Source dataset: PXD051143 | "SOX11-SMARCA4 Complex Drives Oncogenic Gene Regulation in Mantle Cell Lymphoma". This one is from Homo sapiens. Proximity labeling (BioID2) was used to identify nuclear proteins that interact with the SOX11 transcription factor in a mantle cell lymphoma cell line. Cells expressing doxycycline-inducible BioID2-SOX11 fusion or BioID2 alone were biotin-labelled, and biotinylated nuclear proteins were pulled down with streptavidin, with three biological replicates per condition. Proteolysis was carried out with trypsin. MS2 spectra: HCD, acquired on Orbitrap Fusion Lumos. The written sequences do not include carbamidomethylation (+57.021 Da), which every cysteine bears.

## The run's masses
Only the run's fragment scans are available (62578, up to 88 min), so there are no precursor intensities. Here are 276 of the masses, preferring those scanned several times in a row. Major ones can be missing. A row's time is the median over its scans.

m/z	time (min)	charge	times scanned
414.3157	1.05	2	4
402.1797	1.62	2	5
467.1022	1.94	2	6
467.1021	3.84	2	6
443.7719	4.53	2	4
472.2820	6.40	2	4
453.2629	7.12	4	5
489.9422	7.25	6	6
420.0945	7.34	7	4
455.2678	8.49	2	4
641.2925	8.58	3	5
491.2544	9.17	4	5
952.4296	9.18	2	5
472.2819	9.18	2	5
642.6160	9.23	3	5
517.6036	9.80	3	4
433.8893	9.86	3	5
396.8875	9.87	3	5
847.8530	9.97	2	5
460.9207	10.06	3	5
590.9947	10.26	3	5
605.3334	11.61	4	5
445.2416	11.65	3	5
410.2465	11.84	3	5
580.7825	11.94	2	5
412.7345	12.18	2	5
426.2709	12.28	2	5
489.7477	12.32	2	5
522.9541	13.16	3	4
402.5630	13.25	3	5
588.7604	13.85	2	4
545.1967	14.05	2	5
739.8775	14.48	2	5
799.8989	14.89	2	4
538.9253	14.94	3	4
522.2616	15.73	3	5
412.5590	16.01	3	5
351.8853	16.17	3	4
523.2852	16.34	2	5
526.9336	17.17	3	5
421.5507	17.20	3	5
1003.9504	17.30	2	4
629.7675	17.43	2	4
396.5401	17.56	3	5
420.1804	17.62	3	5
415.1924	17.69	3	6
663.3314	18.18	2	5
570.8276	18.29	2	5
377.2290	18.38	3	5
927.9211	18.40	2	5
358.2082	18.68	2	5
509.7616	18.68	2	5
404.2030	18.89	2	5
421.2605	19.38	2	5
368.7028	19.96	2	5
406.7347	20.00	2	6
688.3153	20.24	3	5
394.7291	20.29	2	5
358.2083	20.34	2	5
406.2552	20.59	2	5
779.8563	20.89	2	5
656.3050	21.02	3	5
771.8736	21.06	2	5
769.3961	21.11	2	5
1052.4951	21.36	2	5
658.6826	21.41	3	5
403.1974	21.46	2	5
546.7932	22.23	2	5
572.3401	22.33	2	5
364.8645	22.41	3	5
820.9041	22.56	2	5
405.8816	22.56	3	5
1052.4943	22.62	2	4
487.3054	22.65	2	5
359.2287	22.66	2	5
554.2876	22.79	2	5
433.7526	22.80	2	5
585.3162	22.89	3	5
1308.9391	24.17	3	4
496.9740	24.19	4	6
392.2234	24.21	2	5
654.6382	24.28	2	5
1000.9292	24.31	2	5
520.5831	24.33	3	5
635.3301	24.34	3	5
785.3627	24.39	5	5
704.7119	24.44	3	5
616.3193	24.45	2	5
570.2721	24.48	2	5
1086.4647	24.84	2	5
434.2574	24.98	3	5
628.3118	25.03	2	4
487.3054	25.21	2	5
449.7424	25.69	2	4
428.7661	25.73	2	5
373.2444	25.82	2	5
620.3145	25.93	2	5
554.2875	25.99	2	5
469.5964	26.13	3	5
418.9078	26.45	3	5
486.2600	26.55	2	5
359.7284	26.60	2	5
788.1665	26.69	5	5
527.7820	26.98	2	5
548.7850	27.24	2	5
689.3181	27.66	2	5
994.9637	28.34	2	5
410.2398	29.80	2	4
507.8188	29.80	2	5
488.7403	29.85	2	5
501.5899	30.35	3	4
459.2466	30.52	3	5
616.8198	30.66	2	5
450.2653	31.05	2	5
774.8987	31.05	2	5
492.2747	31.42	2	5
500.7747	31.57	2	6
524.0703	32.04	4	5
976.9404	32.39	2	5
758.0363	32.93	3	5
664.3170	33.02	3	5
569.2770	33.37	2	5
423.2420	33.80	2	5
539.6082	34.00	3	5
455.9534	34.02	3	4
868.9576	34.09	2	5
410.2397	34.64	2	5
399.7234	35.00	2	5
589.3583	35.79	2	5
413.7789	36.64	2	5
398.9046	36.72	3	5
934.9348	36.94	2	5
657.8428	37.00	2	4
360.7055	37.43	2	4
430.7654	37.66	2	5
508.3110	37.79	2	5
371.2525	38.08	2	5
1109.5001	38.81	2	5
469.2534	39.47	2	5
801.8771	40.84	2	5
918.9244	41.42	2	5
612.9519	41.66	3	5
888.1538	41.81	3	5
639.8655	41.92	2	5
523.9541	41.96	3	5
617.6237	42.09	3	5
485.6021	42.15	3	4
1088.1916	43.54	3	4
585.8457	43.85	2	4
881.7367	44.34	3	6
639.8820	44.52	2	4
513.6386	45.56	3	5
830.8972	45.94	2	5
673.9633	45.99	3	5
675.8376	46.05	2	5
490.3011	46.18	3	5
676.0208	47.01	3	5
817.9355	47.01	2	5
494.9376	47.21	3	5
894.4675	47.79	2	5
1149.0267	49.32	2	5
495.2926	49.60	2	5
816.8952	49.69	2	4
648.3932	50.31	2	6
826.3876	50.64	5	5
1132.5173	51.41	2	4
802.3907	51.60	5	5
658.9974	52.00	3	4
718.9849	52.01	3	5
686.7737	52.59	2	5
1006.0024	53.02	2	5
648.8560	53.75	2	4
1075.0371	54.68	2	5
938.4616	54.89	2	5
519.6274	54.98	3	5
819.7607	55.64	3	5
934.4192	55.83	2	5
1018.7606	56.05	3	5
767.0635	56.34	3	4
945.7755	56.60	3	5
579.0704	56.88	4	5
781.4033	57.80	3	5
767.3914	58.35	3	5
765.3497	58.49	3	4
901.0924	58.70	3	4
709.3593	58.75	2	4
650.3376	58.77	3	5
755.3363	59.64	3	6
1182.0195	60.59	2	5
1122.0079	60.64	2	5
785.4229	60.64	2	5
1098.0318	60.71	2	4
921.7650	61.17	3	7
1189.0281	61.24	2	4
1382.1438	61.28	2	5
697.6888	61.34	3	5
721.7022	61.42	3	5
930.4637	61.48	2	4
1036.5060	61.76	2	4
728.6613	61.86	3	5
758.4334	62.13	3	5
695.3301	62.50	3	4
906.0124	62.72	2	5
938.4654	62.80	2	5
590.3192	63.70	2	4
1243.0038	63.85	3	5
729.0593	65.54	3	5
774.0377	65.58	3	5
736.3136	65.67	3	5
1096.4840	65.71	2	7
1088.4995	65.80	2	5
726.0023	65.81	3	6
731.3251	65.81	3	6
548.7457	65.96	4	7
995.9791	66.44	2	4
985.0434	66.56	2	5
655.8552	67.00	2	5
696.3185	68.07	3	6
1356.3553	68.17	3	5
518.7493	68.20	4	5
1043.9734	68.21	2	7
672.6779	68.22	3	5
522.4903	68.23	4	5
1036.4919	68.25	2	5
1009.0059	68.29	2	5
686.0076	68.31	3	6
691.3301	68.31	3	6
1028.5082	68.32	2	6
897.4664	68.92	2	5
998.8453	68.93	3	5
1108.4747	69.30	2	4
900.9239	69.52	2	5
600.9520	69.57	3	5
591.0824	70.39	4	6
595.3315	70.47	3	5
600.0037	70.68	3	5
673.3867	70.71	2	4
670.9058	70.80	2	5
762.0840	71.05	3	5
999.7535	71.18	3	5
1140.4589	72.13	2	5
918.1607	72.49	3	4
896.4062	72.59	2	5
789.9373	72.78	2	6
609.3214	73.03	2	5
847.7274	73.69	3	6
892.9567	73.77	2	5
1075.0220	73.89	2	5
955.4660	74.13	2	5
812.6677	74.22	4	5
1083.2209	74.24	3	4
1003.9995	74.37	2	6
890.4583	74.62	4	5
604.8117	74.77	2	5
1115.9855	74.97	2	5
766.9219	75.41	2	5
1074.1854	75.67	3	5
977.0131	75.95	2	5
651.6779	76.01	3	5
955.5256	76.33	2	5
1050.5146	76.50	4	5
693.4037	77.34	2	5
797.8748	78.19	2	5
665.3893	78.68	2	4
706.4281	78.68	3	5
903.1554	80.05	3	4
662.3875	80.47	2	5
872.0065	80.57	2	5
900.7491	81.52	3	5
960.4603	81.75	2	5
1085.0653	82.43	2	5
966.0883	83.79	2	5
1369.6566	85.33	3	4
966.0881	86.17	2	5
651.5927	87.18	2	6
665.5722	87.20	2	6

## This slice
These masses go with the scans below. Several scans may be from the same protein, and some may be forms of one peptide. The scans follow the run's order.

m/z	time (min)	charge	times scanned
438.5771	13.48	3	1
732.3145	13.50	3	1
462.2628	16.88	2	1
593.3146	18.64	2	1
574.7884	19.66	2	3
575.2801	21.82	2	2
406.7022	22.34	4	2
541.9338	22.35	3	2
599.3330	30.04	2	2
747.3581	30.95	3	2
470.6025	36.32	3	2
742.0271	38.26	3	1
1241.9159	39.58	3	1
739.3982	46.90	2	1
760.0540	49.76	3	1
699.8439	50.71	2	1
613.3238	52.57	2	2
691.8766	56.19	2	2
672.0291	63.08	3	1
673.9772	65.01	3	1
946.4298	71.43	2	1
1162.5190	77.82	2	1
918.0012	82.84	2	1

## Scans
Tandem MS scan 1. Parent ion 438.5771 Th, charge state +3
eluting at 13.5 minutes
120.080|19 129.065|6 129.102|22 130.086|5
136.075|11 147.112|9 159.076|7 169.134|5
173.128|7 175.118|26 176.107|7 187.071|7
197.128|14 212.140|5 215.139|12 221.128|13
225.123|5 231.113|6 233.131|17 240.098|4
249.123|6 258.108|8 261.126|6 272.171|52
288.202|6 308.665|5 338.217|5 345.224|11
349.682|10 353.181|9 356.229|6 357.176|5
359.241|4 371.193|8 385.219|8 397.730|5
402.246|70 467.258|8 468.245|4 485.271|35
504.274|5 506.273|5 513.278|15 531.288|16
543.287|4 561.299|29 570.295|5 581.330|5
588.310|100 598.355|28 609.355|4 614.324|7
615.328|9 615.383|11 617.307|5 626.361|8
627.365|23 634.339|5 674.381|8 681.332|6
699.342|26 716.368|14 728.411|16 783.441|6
Fragment assignments: 175.12 = y1 +R, 288.20 = y2 +I, 345.22 = y3 +G, 402.25 = y4 +G, 531.29 = y5 +E, 588.31 = y6 +G, 716.37 = y7 +Q, 356.23 = b3 +KVQ, 485.27 = b4 +E, 598.36 = b5 +L, 783.44 = b7 +QG, 385.22 = y4-NH3, 513.28 = y5-H2O, 699.34 = y7-NH3, 349.68 = y7-H2O(2+), 338.22 = b3-H2O, 467.26 = b4-H2O, 468.25 = b4-NH3, 581.33 = b5-NH3, 561.30 = b11-H2O(2+), 159.08 = internal-GE-CO, 187.07 = internal-GE, 240.10 = internal-QE-H2O, 258.11 = internal-QE, 353.18 = internal-QEL-H2O, 357.18 = internal-VQE, 371.19 = internal-QEL
Best candidate: KVQELQGEGGIR
Estimated confidence: 0.99

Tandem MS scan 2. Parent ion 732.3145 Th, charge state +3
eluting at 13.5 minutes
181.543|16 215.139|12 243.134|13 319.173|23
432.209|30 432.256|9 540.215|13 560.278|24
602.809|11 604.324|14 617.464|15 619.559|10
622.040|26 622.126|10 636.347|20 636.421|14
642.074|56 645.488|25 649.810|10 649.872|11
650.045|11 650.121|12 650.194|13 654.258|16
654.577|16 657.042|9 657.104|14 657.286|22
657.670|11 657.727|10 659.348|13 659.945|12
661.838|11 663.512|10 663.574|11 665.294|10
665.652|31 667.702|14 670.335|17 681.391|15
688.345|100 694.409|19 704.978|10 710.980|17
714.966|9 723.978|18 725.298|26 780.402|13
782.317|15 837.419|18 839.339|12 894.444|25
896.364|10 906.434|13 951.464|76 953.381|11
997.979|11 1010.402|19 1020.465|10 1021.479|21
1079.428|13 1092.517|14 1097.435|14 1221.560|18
Fragment assignments: 319.17 = y3 +SGR, 432.26 = y4 +I, 636.35 = y6 +GF, 780.40 = y8 +GS, 837.42 = y9 +G, 894.44 = y10 +G, 951.46 = y11 +G, 540.22 = b7, 654.26 = b9 +GG, 725.30 = b10 +A, 782.32 = b11 +G, 839.34 = b12 +G, 896.36 = b13 +G, 953.38 = b14 +G, 1010.40 = b15 +G, 1097.44 = b16 +S, 1079.43 = b16-H2O, 710.98 = prec-CH4SO(3+)
Best candidate: HSSGGGGGGAGGGGGSM[Oxidation]GGGGSGFISGR
Estimated confidence: 0.99

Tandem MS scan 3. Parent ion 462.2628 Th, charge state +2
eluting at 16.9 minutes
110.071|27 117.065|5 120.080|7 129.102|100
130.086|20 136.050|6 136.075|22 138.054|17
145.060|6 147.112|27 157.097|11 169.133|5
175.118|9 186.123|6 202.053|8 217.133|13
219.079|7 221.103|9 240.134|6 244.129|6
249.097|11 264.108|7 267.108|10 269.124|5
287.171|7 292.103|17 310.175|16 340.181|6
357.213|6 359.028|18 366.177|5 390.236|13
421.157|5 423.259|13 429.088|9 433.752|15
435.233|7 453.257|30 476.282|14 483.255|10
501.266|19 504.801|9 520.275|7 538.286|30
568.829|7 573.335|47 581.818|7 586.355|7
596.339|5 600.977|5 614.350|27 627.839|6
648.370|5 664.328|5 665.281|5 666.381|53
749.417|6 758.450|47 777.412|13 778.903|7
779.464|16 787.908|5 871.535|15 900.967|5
Fragment assignments: 147.11 = y1 +K, 310.18 = y2 +Y, 423.26 = y3 +I, 538.29 = y4 +D, 666.38 = y5 +K, 779.46 = y6 +L, 390.24 = y6(2+), 433.75 = y7(2+) +S, 145.06 = b2 +GS, 501.27 = b5 +LKD, 614.35 = b6 +I, 777.41 = b7 +Y, 129.10 = y1-H2O, 130.09 = y1-NH3, 520.28 = y4-H2O, 648.37 = y5-H2O, 240.13 = b3-H2O, 483.26 = b5-H2O, 596.34 = b6-H2O, 117.07 = a2, 586.36 = a6, 749.42 = a7, 453.26 = prec-H2O(2+), 357.21 = internal-LKD, 136.08 = imm. Y
Best candidate: GSLKDIYK
Estimated confidence: 0.99

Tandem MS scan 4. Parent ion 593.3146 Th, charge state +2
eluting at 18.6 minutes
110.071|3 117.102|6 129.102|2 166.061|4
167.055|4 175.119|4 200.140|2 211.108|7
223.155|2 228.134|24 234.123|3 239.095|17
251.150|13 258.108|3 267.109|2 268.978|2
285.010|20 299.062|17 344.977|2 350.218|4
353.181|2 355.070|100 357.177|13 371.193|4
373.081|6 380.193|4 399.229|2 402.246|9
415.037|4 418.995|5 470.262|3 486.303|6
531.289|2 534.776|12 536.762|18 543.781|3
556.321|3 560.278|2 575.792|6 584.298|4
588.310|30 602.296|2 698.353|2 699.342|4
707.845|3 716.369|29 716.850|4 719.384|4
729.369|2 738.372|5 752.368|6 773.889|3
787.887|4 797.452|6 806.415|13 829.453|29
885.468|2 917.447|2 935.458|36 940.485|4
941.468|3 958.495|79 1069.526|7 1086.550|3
Relative to scan 1, the neutral mass is about 128.09 Da lighter. The peaks in common include scan 1's y1, y4, y5, y6 and y7. Shifted by that mass: scan 1's b3 to 228.13 (b2 here), b4 to 357.18 (b3 here), b5 to 470.26 (b4 here).
Fragment assignments: 175.12 = y1 +R, 402.25 = y4 +GGI, 531.29 = y5 +E, 588.31 = y6 +G, 716.37 = y7 +Q, 829.45 = y8 +L, 958.50 = y9 +E, 1086.55 = y10 +Q, 543.78 = y10(2+), 228.13 = b2 +VQ, 357.18 = b3 +E, 470.26 = b4 +L, 698.35 = y7-H2O, 699.34 = y7-NH3, 940.49 = y9-H2O, 941.47 = y9-NH3, 1069.53 = y10-NH3, 534.78 = y10-H2O(2+), 211.11 = b2-NH3, 200.14 = a2, 258.11 = internal-QE, 353.18 = internal-QEL-H2O, 371.19 = internal-QEL
Best candidate: VQELQGEGGIR
Estimated confidence: 0.99
Probably mixed in: LHESYGNPLR [z=2] - 251.15 = b2, 380.19 = b3, 556.32 = y5, 719.38 = y6, 806.42 = y7, 935.46 = y8

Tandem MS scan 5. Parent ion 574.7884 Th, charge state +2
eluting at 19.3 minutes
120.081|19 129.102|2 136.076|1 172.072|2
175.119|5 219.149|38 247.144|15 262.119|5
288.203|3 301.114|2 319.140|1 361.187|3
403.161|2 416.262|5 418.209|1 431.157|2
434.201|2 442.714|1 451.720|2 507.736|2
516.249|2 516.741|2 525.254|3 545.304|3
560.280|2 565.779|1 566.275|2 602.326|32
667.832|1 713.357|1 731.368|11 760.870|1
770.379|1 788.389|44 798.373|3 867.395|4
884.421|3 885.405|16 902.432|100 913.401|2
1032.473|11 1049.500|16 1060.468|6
Fragment assignments: 175.12 = y1 +R, 288.20 = y2 +I, 416.26 = y3 +Q, 545.30 = y4 +E, 602.33 = y5 +G, 731.37 = y6 +E, 788.39 = y7 +G, 902.43 = y8 +N, 451.72 = y8(2+), 1049.50 = y9 +F, 525.25 = y9(2+), 247.14 = b2 +VF, 361.19 = b3 +N, 418.21 = b4 +G, 713.36 = y6-H2O, 770.38 = y7-H2O, 884.42 = y8-H2O, 885.41 = y8-NH3, 442.71 = y8-H2O(2+), 1032.47 = y9-NH3, 516.25 = y9-H2O(2+), 516.74 = y9-NH3(2+), 219.15 = a2, 565.78 = prec-H2O(2+), 566.28 = prec-NH3(2+), 172.07 = internal-NG, 262.12 = internal-FN, 301.11 = internal-NGE, 319.14 = internal-FNG, 120.08 = imm. F
Best candidate: VFNGEGEQIR
Estimated confidence: 0.99

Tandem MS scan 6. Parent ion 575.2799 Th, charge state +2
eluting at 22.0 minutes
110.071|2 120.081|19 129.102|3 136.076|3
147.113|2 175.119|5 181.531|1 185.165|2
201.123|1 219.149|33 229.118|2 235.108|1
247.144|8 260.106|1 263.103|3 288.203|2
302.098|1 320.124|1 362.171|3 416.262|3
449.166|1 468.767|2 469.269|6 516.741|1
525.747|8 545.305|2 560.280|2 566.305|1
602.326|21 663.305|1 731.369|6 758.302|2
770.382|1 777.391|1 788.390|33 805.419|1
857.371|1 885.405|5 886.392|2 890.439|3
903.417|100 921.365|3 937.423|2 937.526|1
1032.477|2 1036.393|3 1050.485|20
Against scan 5, this peptide measures about 0.98 Da heavier. The peaks in common include that scan's b2, y1, y2, y3, y4, y5, y6 and y7. Moved by the same mass, divided by the ion's charge: that scan's b3 to 362.17, y8 to 903.42, y9 to 1050.49, y9(2+) to 525.75.
Fragment assignments: 175.12 = y1 +R, 288.20 = y2 +I, 416.26 = y3 +Q, 545.31 = y4 +E, 602.33 = y5 +G, 731.37 = y6 +E, 788.39 = y7 +G, 903.42 = y8 +N[Deamidated], 1050.49 = y9 +F, 525.75 = y9(2+), 247.14 = b2 +VF, 362.17 = b3 +N[Deamidated], 770.38 = y7-H2O, 885.41 = y8-H2O, 886.39 = y8-NH3, 1032.48 = y9-H2O, 516.74 = y9-H2O(2+), 219.15 = a2, 235.11 = internal-FN[Deamidated]-CO, 263.10 = internal-FN[Deamidated], 302.10 = internal-N[Deamidated]GE, 320.12 = internal-FN[Deamidated]G, 449.17 = internal-FN[Deamidated]GE, 120.08 = imm. F
Best candidate: VFN[Deamidated]GEGEQIR
Estimated confidence: 0.99

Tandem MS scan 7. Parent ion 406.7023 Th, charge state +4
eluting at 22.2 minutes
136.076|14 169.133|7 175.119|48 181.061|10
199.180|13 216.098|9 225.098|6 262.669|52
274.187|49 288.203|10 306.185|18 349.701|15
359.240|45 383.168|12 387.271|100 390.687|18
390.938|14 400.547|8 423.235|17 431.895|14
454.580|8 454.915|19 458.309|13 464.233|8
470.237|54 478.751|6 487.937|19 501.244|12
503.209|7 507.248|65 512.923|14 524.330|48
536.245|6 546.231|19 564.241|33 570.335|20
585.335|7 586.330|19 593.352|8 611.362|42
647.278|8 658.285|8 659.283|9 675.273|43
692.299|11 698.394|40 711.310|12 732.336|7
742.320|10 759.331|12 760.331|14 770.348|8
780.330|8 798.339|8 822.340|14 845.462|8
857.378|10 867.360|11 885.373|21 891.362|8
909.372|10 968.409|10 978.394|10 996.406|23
Fragment assignments: 175.12 = y1 +R, 274.19 = y2 +V, 387.27 = y3 +I, 524.33 = y4 +H, 262.67 = y4(2+), 611.36 = y5 +S, 306.19 = y5(2+), 698.39 = y6 +S, 349.70 = y6(2+), 845.46 = y7 +F, 423.24 = y7(2+), 431.90 = y10(3+) +RYE, 470.24 = y11(3+) +D, 512.92 = y12(3+) +Q, 216.10 = b2 +SQ, 593.35 = y5-H2O, 478.75 = y8-H2O(2+), 909.37 = b7-NH3, 996.41 = b8-NH3, 225.10 = internal-SH, 564.24 = internal-DRYE, 136.08 = imm. Y
Best candidate: SQDRYEFSSHIVR
Estimated confidence: 0.99

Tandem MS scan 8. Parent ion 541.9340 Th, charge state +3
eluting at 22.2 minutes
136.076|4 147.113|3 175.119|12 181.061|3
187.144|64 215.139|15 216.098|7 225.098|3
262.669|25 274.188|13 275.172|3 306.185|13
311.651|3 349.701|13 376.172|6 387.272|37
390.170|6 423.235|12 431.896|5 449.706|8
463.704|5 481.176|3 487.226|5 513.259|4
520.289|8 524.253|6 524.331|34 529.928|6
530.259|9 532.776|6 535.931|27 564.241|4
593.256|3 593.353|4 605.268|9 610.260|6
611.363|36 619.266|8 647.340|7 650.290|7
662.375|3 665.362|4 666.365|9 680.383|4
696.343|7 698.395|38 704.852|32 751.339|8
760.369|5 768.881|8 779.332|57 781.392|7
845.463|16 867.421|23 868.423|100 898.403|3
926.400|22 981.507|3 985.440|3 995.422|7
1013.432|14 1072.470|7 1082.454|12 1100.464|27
Same neutral mass as scan 7, at another charge and at about the same time. Shared peaks include that scan's y4(2+), y5, y5(2+), y6, y6(2+), y7, y7(2+) and y10(3+).
Fragment assignments: 175.12 = y1 +R, 274.19 = y2 +V, 387.27 = y3 +I, 524.33 = y4 +H, 262.67 = y4(2+), 611.36 = y5 +S, 306.19 = y5(2+), 698.40 = y6 +S, 349.70 = y6(2+), 845.46 = y7 +F, 423.24 = y7(2+), 647.34 = y10(2+) +RYE, 431.90 = y10(3+), 704.85 = y11(2+) +D, 768.88 = y12(2+) +Q, 216.10 = b2 +SQ, 487.23 = b4 +DR, 650.29 = b5 +Y, 779.33 = b6 +E, 390.17 = b6(2+), 926.40 = b7 +F, 463.70 = b7(2+), 1013.43 = b8 +S, 1100.46 = b9 +S, 619.27 = b10(2+) +H, 593.35 = y5-H2O, 680.38 = y6-H2O, 696.34 = y11-NH3(2+), 760.37 = y12-NH3(2+), 995.42 = b8-H2O, 1082.45 = b9-H2O, 610.26 = b10-H2O(2+), 751.34 = a6, 898.40 = a7, 985.44 = a8, 1072.47 = a9, 535.93 = prec-H2O(3+), 225.10 = internal-SH, 564.24 = internal-DRYE, 136.08 = imm. Y
Best candidate: SQDRYEFSSHIVR
Estimated confidence: 0.99

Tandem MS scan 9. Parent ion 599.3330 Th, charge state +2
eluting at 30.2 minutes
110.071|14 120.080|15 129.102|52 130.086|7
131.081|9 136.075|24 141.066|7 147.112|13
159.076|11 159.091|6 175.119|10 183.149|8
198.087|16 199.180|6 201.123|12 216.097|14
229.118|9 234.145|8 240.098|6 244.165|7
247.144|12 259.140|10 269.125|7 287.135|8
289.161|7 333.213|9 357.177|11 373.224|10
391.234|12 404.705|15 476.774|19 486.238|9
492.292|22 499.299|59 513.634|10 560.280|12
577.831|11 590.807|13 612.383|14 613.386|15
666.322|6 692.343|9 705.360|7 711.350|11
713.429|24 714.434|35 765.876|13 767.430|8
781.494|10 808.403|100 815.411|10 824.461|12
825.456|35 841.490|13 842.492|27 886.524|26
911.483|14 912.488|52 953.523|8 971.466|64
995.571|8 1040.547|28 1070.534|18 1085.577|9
Fragment assignments: 175.12 = y1 +R, 289.16 = y3 +GG, 499.30 = y5 +PL, 612.38 = y6 +L, 713.43 = y7 +T, 841.49 = y8 +Q, 229.12 = b2 +LD, 357.18 = b3 +Q, 824.46 = y8-NH3, 201.12 = a2
Best candidate: LDQQTLPLGGR
Estimated confidence: 0.99

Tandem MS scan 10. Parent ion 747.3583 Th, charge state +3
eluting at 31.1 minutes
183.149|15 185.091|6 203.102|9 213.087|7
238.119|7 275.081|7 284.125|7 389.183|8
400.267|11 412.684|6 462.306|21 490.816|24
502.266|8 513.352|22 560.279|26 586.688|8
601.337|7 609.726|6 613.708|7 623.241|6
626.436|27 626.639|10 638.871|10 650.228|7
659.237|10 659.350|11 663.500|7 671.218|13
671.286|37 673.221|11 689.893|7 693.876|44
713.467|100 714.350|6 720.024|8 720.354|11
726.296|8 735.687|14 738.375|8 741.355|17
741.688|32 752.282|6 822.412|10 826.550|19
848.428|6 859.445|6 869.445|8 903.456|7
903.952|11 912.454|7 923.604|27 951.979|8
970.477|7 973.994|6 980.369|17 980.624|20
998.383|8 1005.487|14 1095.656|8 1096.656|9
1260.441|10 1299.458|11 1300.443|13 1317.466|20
Fragment assignments: 400.27 = y3 +RPK, 513.35 = y4 +I, 626.44 = y5 +L, 713.47 = y6 +S, 826.55 = y7 +I, 923.60 = y8 +P, 462.31 = y8(2+), 980.62 = y9 +G, 490.82 = y9(2+), 1095.66 = y10 +D, 912.45 = y16(2+), 1005.49 = y18(2+) +AD, 998.38 = b9, 1260.44 = b11 +M[Oxidation]D, 1317.47 = b12 +G, 659.24 = b12(2+), 903.46 = y16-H2O(2+), 903.95 = y16-NH3(2+), 213.09 = b2-H2O, 284.13 = b3-H2O, 623.24 = b6-H2O, 752.28 = b7-H2O, 980.37 = b9-H2O, 1299.46 = b12-H2O, 1300.44 = b12-NH3, 650.23 = b12-H2O(2+), 203.10 = a2, 741.36 = prec-H2O(3+), 741.69 = prec-NH3(3+), 1096.66 = y10 iso1
Best candidate: ETADSHENNM[Oxidation]DGPISLIRPK
Estimated confidence: 0.99

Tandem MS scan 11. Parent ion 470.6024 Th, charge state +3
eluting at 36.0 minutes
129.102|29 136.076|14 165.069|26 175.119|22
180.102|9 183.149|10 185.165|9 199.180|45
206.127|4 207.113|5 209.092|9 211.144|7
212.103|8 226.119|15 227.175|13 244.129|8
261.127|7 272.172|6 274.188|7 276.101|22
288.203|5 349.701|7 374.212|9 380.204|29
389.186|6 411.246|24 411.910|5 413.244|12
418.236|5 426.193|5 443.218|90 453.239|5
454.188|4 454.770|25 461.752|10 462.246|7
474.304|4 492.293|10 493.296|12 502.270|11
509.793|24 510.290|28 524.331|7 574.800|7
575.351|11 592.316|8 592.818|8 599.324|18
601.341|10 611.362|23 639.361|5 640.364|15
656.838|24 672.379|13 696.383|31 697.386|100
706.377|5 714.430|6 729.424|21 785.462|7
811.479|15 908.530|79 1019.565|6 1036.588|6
Fragment assignments: 175.12 = y1 +R, 274.19 = y2 +V, 411.25 = y3 +H, 206.13 = y3(2+), 524.33 = y4 +I, 611.36 = y5 +S, 349.70 = y6(2+) +S, 811.48 = y7 +L, 908.53 = y8 +P, 454.77 = y8(2+), 1036.59 = y9 +Q, 592.32 = y10(2+) +M[Oxidation], 227.18 = b2 +LL, 374.21 = b3 +M[Oxidation], 502.27 = b4 +Q, 599.32 = b5 +P, 1019.57 = y9-NH3, 509.79 = y9-H2O(2+), 510.29 = y9-NH3(2+), 199.18 = a2, 389.19 = internal-LM[Oxidation]Q, 592.82 = y10(2+) iso1
Best candidate: LLM[Oxidation]QPLSSIHVR
Estimated confidence: 0.99

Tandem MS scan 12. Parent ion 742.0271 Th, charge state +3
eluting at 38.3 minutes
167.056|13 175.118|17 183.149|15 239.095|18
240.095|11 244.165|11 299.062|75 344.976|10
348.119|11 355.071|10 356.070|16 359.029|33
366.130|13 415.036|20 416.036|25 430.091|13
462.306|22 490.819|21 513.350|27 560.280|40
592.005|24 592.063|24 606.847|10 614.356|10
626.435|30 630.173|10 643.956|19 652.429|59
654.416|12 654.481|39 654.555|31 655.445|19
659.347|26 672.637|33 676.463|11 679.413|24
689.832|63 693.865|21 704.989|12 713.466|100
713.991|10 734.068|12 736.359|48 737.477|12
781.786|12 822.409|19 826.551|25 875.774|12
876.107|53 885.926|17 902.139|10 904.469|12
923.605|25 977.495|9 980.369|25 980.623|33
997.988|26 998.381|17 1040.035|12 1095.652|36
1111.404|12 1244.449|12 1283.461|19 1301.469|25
Against scan 10, the neutral mass is about 15.99 Da lighter. Shared peaks include that scan's y5, y6, y7, y8, y8(2+), y9, y9(2+) and y10. Shifted by that mass: scan 10's b11 to 1244.45, b12 to 1301.47.
Fragment assignments: 244.17 = y2 +PK, 513.35 = y4 +IR, 626.44 = y5 +L, 713.47 = y6 +S, 826.55 = y7 +I, 923.61 = y8 +P, 462.31 = y8(2+), 980.62 = y9 +G, 490.82 = y9(2+), 1095.65 = y10 +D, 998.38 = b9, 1244.45 = b11 +MD, 1301.47 = b12 +G, 980.37 = b9-H2O, 1111.40 = b10-H2O, 1283.46 = b12-H2O, 736.36 = prec-NH3(3+)
Best candidate: ETADSHENNMDGPISLIRPK
Estimated confidence: 0.99

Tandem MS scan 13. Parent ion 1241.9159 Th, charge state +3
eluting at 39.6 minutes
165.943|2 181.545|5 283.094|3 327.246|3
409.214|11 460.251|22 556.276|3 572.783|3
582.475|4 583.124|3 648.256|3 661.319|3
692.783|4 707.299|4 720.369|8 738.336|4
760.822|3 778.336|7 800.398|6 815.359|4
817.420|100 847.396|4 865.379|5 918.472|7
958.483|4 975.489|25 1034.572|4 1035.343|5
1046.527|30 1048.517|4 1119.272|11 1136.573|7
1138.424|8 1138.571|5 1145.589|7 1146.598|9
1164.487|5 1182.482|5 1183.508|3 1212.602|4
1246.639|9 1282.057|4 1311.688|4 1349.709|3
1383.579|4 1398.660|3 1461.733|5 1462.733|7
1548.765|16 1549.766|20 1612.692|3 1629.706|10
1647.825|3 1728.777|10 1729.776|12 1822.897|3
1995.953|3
Fragment assignments: 460.25 = y4, 720.37 = y6 +PY, 817.42 = y7 +P, 409.21 = y7(2+), 918.47 = y8 +T, 975.49 = y9 +G, 1046.53 = y10 +A, 1145.59 = y11 +V, 1246.64 = y12 +T, 1461.73 = y14 +NT, 1548.77 = y15 +S, 1647.83 = y16 +V, 1995.95 = y20, 707.30 = b6, 778.34 = b7 +A, 865.38 = b8 +S, 1182.48 = b11 +STE, 1383.58 = b13 +NS, 1629.71 = b15 +FV, 815.36 = b15(2+), 1728.78 = b16 +V, 800.40 = y7-NH3, 1164.49 = b11-H2O, 1612.69 = b15-NH3, 556.28 = internal-PPYPT, 1146.60 = y11 iso1, 1462.73 = y14 iso1, 1549.77 = y15 iso1, 1729.78 = b16 iso1
Best candidate: KTSTECASSTENSFVVSSSSVSNTTVAGTPPYPTSR
Estimated confidence: 0.99

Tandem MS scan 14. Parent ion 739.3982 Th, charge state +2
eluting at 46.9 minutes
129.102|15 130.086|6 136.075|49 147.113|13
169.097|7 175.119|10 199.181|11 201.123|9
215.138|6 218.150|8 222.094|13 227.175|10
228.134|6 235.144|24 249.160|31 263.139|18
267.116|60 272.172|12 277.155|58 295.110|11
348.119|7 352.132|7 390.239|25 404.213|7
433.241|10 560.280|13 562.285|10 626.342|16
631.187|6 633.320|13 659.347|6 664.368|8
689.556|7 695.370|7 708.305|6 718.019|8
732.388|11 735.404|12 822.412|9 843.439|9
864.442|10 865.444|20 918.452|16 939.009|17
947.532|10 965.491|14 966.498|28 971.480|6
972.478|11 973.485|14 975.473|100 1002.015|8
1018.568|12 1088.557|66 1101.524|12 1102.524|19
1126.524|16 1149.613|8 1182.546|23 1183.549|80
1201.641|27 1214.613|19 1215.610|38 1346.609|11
Fragment assignments: 147.11 = y1 +K, 433.24 = y4 +SAQ, 562.29 = y5 +E, 633.32 = y6 +A, 732.39 = y7 +V, 918.45 = y9 +GE, 975.47 = y10 +G, 1088.56 = y11 +L, 1201.64 = y12 +I, 277.16 = b2 +LY, 390.24 = b3 +I, 129.10 = y1-H2O, 130.09 = y1-NH3, 249.16 = a2, 228.13 = internal-LGG, 136.08 = imm. Y
Best candidate: LYILGGEVAESAQK
Estimated confidence: 0.98
Probably mixed in: MYGCTEAFLADAK [z=2] - 218.15 = y2, 295.11 = b2, 352.13 = b3, 404.21 = y4, 664.37 = y6, 735.40 = y7, 864.44 = y8, 965.49 = y9, 1182.55 = y11

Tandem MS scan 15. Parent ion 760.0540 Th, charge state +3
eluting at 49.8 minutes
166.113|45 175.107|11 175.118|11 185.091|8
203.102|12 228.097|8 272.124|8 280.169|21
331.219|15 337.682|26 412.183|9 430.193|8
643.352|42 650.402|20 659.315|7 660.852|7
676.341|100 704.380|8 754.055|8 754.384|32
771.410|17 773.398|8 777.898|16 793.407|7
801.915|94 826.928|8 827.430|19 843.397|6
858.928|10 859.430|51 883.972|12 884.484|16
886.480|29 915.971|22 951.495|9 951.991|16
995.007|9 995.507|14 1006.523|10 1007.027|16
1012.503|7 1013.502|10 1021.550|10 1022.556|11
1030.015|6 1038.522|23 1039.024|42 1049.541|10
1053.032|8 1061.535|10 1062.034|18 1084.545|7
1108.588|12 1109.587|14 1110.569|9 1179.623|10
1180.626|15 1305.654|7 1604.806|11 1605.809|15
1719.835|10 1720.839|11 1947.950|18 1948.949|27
Fragment assignments: 175.12 = y1 +R, 331.22 = y2 +R, 166.11 = y2(2+), 280.17 = y4(2+) +ID, 337.68 = y5(2+) +D, 801.92 = y14(2+), 859.43 = y15(2+) +D, 1061.54 = y19(2+), 676.34 = b6, 773.40 = b7 +P, 886.48 = b8 +I, 1049.54 = b9 +Y, 1305.65 = b12 +QAG, 1604.81 = b15 +LAD, 1719.84 = b16 +D, 1947.95 = b18 +ID, 843.40 = y7-NH3, 1012.50 = y9-H2O, 1013.50 = y9-NH3, 1084.55 = y10-NH3, 793.41 = y14-NH3(2+), 1053.03 = y19-NH3(2+), 659.32 = b6-NH3, 1021.55 = a9, 754.06 = prec-H2O(3+), 754.38 = prec-NH3(3+), 1022.56 = a9 iso1, 1062.03 = y19(2+) iso1, 1605.81 = b15 iso1, 1720.84 = b16 iso1, 1948.95 = b18 iso1
Best candidate: RVSFADPIYQAGLADDIDRR
Estimated confidence: 0.99

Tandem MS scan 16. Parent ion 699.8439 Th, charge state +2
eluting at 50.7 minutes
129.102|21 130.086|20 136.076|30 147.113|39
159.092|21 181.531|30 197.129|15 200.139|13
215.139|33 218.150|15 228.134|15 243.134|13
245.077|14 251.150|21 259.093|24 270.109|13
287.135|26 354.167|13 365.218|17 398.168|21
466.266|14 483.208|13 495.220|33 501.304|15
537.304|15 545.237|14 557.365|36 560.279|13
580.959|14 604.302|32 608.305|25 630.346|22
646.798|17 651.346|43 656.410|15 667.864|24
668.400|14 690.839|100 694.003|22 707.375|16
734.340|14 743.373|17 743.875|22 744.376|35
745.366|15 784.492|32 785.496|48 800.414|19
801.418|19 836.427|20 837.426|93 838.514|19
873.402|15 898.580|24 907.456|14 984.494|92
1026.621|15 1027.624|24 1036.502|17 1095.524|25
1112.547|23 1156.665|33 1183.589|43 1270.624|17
Fragment assignments: 147.11 = y1 +K, 218.15 = y2 +A, 365.22 = y3 +F, 466.27 = y4 +T, 537.30 = y5 +A, 651.35 = y6 +N, 837.43 = y7 +W, 984.49 = y8 +F, 1112.55 = y9 +Q, 1183.59 = y10 +A, 1270.62 = y11 +S, 287.14 = b3 +QSA, 129.10 = y1-H2O, 130.09 = y1-NH3, 200.14 = y2-H2O, 1095.52 = y9-NH3, 270.11 = b3-NH3, 398.17 = b4-NH3, 545.24 = b5-NH3, 690.84 = prec-H2O(2+), 159.09 = imm. W
Best candidate: QSAQFWNATFAK
Estimated confidence: 0.99

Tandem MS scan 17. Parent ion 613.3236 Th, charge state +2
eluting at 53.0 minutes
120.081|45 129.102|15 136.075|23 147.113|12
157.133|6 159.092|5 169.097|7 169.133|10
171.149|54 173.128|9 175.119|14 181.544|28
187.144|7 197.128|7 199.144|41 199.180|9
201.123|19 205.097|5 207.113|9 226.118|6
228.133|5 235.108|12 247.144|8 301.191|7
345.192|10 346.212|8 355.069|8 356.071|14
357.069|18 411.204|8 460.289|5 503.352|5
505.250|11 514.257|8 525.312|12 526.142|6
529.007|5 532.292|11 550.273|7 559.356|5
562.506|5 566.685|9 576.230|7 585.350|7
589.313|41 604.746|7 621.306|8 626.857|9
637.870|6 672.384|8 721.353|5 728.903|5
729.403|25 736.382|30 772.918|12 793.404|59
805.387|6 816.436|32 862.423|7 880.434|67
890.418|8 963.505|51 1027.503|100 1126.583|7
Fragment assignments: 175.12 = y1 +R, 532.29 = y4 +PIM[Oxidation], 589.31 = y5 +G, 736.38 = y6 +F, 793.40 = y7 +G, 880.43 = y8 +S, 1027.50 = y9 +F, 514.26 = y9(2+), 199.14 = b2 +VV, 346.21 = b3 +F, 525.31 = y5-CH4SO, 672.38 = y6-CH4SO, 729.40 = y7-CH4SO, 816.44 = y8-CH4SO, 862.42 = y8-H2O, 963.51 = y9-CH4SO, 505.25 = y9-H2O(2+), 171.15 = a2, 205.10 = internal-GF, 207.11 = internal-FS-CO, 235.11 = internal-FS, 247.14 = internal-VF, 120.08 = imm. F
Best candidate: VVFSGFGPIM[Oxidation]R
Estimated confidence: 0.99

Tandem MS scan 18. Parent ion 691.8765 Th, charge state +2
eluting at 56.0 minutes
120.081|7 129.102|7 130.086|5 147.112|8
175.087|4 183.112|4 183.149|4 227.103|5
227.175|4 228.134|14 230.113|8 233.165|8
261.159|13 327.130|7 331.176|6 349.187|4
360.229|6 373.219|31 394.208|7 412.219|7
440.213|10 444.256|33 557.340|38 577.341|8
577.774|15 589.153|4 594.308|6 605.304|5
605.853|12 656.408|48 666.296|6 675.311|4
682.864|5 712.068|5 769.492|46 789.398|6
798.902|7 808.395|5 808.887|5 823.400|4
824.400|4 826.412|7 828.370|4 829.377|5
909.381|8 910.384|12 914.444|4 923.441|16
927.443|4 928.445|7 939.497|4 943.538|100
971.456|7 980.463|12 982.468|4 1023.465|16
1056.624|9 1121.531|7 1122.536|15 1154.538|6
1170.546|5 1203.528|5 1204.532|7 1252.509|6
Fragment assignments: none made
Best candidate: unidentified

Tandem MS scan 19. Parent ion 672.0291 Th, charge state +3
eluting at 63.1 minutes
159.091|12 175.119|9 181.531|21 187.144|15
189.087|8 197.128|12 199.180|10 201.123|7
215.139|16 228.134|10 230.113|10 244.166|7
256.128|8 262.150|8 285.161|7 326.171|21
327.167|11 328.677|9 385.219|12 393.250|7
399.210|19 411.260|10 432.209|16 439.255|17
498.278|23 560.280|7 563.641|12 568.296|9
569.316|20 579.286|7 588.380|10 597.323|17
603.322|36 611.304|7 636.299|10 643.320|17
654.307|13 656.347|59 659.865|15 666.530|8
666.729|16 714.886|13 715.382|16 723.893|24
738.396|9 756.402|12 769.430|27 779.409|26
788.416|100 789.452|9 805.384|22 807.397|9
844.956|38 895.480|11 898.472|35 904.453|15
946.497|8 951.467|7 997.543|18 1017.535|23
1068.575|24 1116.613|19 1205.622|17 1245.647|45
Fragment assignments: 175.12 = y1 +R, 262.15 = y2 +S, 399.21 = y3 +H, 498.28 = y4 +V, 569.32 = y5 +A, 285.16 = y5(2+), 656.35 = y6 +S, 328.68 = y6(2+), 769.43 = y7 +I, 385.22 = y7(2+), 898.47 = y8 +E, 997.54 = y9 +V, 1068.58 = y10 +A, 603.32 = y11(2+) +H, 659.87 = y12(2+) +L, 723.89 = y13(2+) +Q, 788.42 = y14(2+) +E, 844.96 = y15(2+) +L, 563.64 = y15(3+), 895.48 = y16(2+) +T, 597.32 = y16(3+), 326.17 = b3 +[Gln->pyro-Glu]-QLT, 439.26 = b4 +L, 568.30 = b5 +E, 946.50 = b8 +QLH, 1017.54 = b9 +A, 1116.61 = b10 +V, 1245.65 = b11 +E, 715.38 = y13-NH3(2+), 779.41 = y14-H2O(2+), 197.13 = a2, 411.26 = a4, 187.14 = internal-LT-CO, 201.12 = internal-IS, 215.14 = internal-LT
Best candidate: [Gln->pyro-Glu]-QLTLEQLHAVEISAVHSR
Estimated confidence: 0.99

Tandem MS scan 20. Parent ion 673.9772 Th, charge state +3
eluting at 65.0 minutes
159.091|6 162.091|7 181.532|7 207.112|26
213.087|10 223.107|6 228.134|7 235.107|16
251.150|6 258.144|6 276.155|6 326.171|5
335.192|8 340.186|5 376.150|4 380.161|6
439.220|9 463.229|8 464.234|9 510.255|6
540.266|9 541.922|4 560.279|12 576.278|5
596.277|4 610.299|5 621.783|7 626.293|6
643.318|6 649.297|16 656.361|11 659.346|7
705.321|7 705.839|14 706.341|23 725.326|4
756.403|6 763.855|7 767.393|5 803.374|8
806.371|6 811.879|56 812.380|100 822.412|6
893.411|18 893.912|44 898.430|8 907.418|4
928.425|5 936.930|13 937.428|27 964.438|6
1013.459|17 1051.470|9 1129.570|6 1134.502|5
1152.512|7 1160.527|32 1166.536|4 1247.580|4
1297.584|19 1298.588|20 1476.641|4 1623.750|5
Fragment assignments: 276.16 = y2 +EK, 439.22 = y3 +Y, 540.27 = y4 +T, 767.39 = y6 +NL, 898.43 = y7 +M, 1013.46 = y8 +D, 1160.53 = y9 +F, 1297.58 = y10 +H, 649.30 = y10(2+), 705.84 = y11(2+) +I, 811.88 = y13(2+) +PD, 893.41 = y14(2+) +Y, 936.93 = y15(2+) +S, 235.11 = b2 +FS, 258.14 = y2-H2O, 380.16 = b3-H2O, 705.32 = b6-H2O, 207.11 = a2, 326.17 = internal-PDI, 376.15 = internal-YPD, 463.23 = internal-PDIH, 610.30 = internal-PDIHF, 725.33 = internal-PDIHFD, 706.34 = y11(2+) iso1, 812.38 = y13(2+) iso1, 937.43 = y15(2+) iso1, 1298.59 = y10 iso1
Best candidate: FSYPDIHFDMNLTYEK
Estimated confidence: 0.99

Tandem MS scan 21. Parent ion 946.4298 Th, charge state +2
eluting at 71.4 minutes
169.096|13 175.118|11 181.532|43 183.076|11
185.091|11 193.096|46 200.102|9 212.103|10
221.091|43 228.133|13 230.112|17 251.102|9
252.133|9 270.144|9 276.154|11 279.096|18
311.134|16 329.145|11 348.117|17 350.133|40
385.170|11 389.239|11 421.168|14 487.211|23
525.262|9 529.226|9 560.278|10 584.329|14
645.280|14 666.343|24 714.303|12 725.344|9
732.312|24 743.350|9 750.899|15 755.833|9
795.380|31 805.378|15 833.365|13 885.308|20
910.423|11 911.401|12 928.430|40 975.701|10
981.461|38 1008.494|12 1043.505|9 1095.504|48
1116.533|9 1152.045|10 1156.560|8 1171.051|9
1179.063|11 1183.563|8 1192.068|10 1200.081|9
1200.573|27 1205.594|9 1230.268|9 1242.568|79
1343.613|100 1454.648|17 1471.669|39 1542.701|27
Fragment assignments: 276.15 = y2 +EK, 389.24 = y3 +L, 666.34 = y5 +NY, 795.38 = y6 +E, 981.46 = y7 +W, 1095.50 = y8 +N, 1242.57 = y9 +F, 1343.61 = y10 +T, 1471.67 = y11 +Q, 1542.70 = y12 +A, 221.09 = b2 +GY, 350.13 = b3 +E, 421.17 = b4 +A, 1454.65 = y11-NH3, 193.10 = a2, 200.10 = internal-AQ, 212.10 = internal-QT-H2O, 230.11 = internal-QT, 311.13 = internal-EAQ-H2O, 329.15 = internal-EAQ
Best candidate: GYEAQTFNWENYLEK
Estimated confidence: 0.99

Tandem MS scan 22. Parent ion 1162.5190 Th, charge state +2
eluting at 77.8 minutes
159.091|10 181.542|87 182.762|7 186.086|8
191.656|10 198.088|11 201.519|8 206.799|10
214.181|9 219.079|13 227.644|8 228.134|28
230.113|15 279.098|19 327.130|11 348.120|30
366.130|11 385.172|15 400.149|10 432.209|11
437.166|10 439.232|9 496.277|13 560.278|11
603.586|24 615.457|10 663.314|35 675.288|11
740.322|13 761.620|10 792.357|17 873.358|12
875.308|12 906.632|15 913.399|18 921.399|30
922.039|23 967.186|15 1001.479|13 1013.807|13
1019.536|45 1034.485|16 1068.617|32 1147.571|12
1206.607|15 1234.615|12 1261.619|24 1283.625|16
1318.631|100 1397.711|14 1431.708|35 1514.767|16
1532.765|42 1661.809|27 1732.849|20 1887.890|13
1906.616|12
Fragment assignments: 663.31 = y6, 792.36 = y7 +E, 921.40 = y8 +E, 1034.49 = y9 +I, 1147.57 = y10 +L, 1261.62 = y11 +N, 1318.63 = y12 +G, 1431.71 = y13 +I, 1532.77 = y14 +T, 1661.81 = y15 +E, 1732.85 = y16 +A, 219.08 = b2 +M[Oxidation]A, 348.12 = b3 +E, 1514.77 = y14-H2O, 875.31 = b8-H2O, 228.13 = internal-GGL
Best candidate: M[Oxidation]AEDEAETIGNLIEECGGLEK
Estimated confidence: 0.99

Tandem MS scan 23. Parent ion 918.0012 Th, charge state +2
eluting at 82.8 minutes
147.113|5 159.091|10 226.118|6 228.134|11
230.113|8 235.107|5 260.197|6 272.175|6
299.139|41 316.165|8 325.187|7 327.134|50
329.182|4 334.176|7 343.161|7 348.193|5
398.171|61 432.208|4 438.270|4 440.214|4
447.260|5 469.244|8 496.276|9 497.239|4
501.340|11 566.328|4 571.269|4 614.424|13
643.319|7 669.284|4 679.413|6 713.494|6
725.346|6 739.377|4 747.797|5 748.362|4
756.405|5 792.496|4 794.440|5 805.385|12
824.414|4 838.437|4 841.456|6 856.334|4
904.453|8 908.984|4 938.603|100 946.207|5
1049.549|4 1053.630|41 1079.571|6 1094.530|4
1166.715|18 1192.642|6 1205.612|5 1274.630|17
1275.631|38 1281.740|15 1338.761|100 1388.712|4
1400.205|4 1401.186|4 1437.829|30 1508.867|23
Fragment assignments: 147.11 = y1 +K, 260.20 = y2 +L, 501.34 = y4 +QL, 614.42 = y5 +I, 713.49 = y6 +V, 938.60 = y8 +PQ, 1053.63 = y9 +D, 1166.72 = y10 +I, 1281.74 = y11 +D, 1338.76 = y12 +G, 1437.83 = y13 +V, 1508.87 = y14 +A, 327.13 = b2 +YY, 398.17 = b3 +A, 497.24 = b4 +V, 669.28 = b6 +GD, 299.14 = a2, 469.24 = a4, 226.12 = internal-PQ, 228.13 = internal-QV, 235.11 = internal-YA, 325.19 = internal-PQV, 334.18 = internal-YAV, 343.16 = internal-AVGD, 438.27 = internal-PQVI, 440.21 = internal-DPQV, 566.33 = internal-PQVIQ, 679.41 = internal-PQVIQL
Best candidate: YYAVGDIDPQVIQLLK
Estimated confidence: 0.99

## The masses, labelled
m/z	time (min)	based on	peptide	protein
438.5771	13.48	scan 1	KVQELQGEGGIR	IKZF2
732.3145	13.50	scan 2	HSSGGGGGGAGGGGGSM[Oxidation]GGGGSGFISGR	MLLT6
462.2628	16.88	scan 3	GSLKDIYK	IKZF2
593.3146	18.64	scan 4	VQELQGEGGIR	IKZF2
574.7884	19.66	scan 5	VFNGEGEQIR	IKZF2
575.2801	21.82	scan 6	VFN[Deamidated]GEGEQIR	IKZF2
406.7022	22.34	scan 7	SQDRYEFSSHIVR	IKZF2 (or a close relative)
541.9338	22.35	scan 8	SQDRYEFSSHIVR	IKZF2 (or a close relative)
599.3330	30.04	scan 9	LDQQTLPLGGR	RBM10
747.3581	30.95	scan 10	ETADSHENNM[Oxidation]DGPISLIRPK	IKZF2
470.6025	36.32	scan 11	LLM[Oxidation]QPLSSIHVR	RIF1
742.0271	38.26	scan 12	ETADSHENNMDGPISLIRPK	IKZF2
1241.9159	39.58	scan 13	KTSTECASSTENSFVVSSSSVSNTTVAGTPPYPTSR	RIF1
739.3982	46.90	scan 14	LYILGGEVAESAQK	PAXIP1
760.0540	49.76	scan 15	RVSFADPIYQAGLADDIDRR	RIF1
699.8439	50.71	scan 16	QSAQFWNATFAK	RIF1
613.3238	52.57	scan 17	VVFSGFGPIM[Oxidation]R	MLLT6
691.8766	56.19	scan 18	unlabelled	-
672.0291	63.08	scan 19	[Gln->pyro-Glu]-QLTLEQLHAVEISAVHSR	NUDT16L1
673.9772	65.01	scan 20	FSYPDIHFDMNLTYEK	IKZF2
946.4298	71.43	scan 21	GYEAQTFNWENYLEK	L3MBTL2
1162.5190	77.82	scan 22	M[Oxidation]AEDEAETIGNLIEECGGLEK	KPNA4
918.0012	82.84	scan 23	YYAVGDIDPQVIQLLK	PAXIP1

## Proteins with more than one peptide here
- Scans 1, 3, 4, 5, 6, 7, 8, 10, 12 and 20: 7 peptides of Zinc finger protein Helios (IKZF2, Q9UKS7). These scans cover residues 95-106, 292-307, 371-390, 452-469 and 508-520 of its 526 residues. 1 of the peptides could also come from a close relative.
- Scans 2 and 17: 2 peptides of Protein AF-17 (MLLT6, P55198). These scans cover residues 189-216 and 398-408 of its 1093 residues.
- Scans 11, 13, 15 and 16: 4 peptides of Telomere-associated protein RIF1 (RIF1, Q5UIP0). These scans cover residues 319-330, 930-941, 1182-1217 and 2203-2222 of its 2472 residues.
- Scans 14 and 23: 2 peptides of PAX-interacting protein 1 (PAXIP1, Q6ZW49). These scans cover residues 18-33 and 886-899 of its 1069 residues.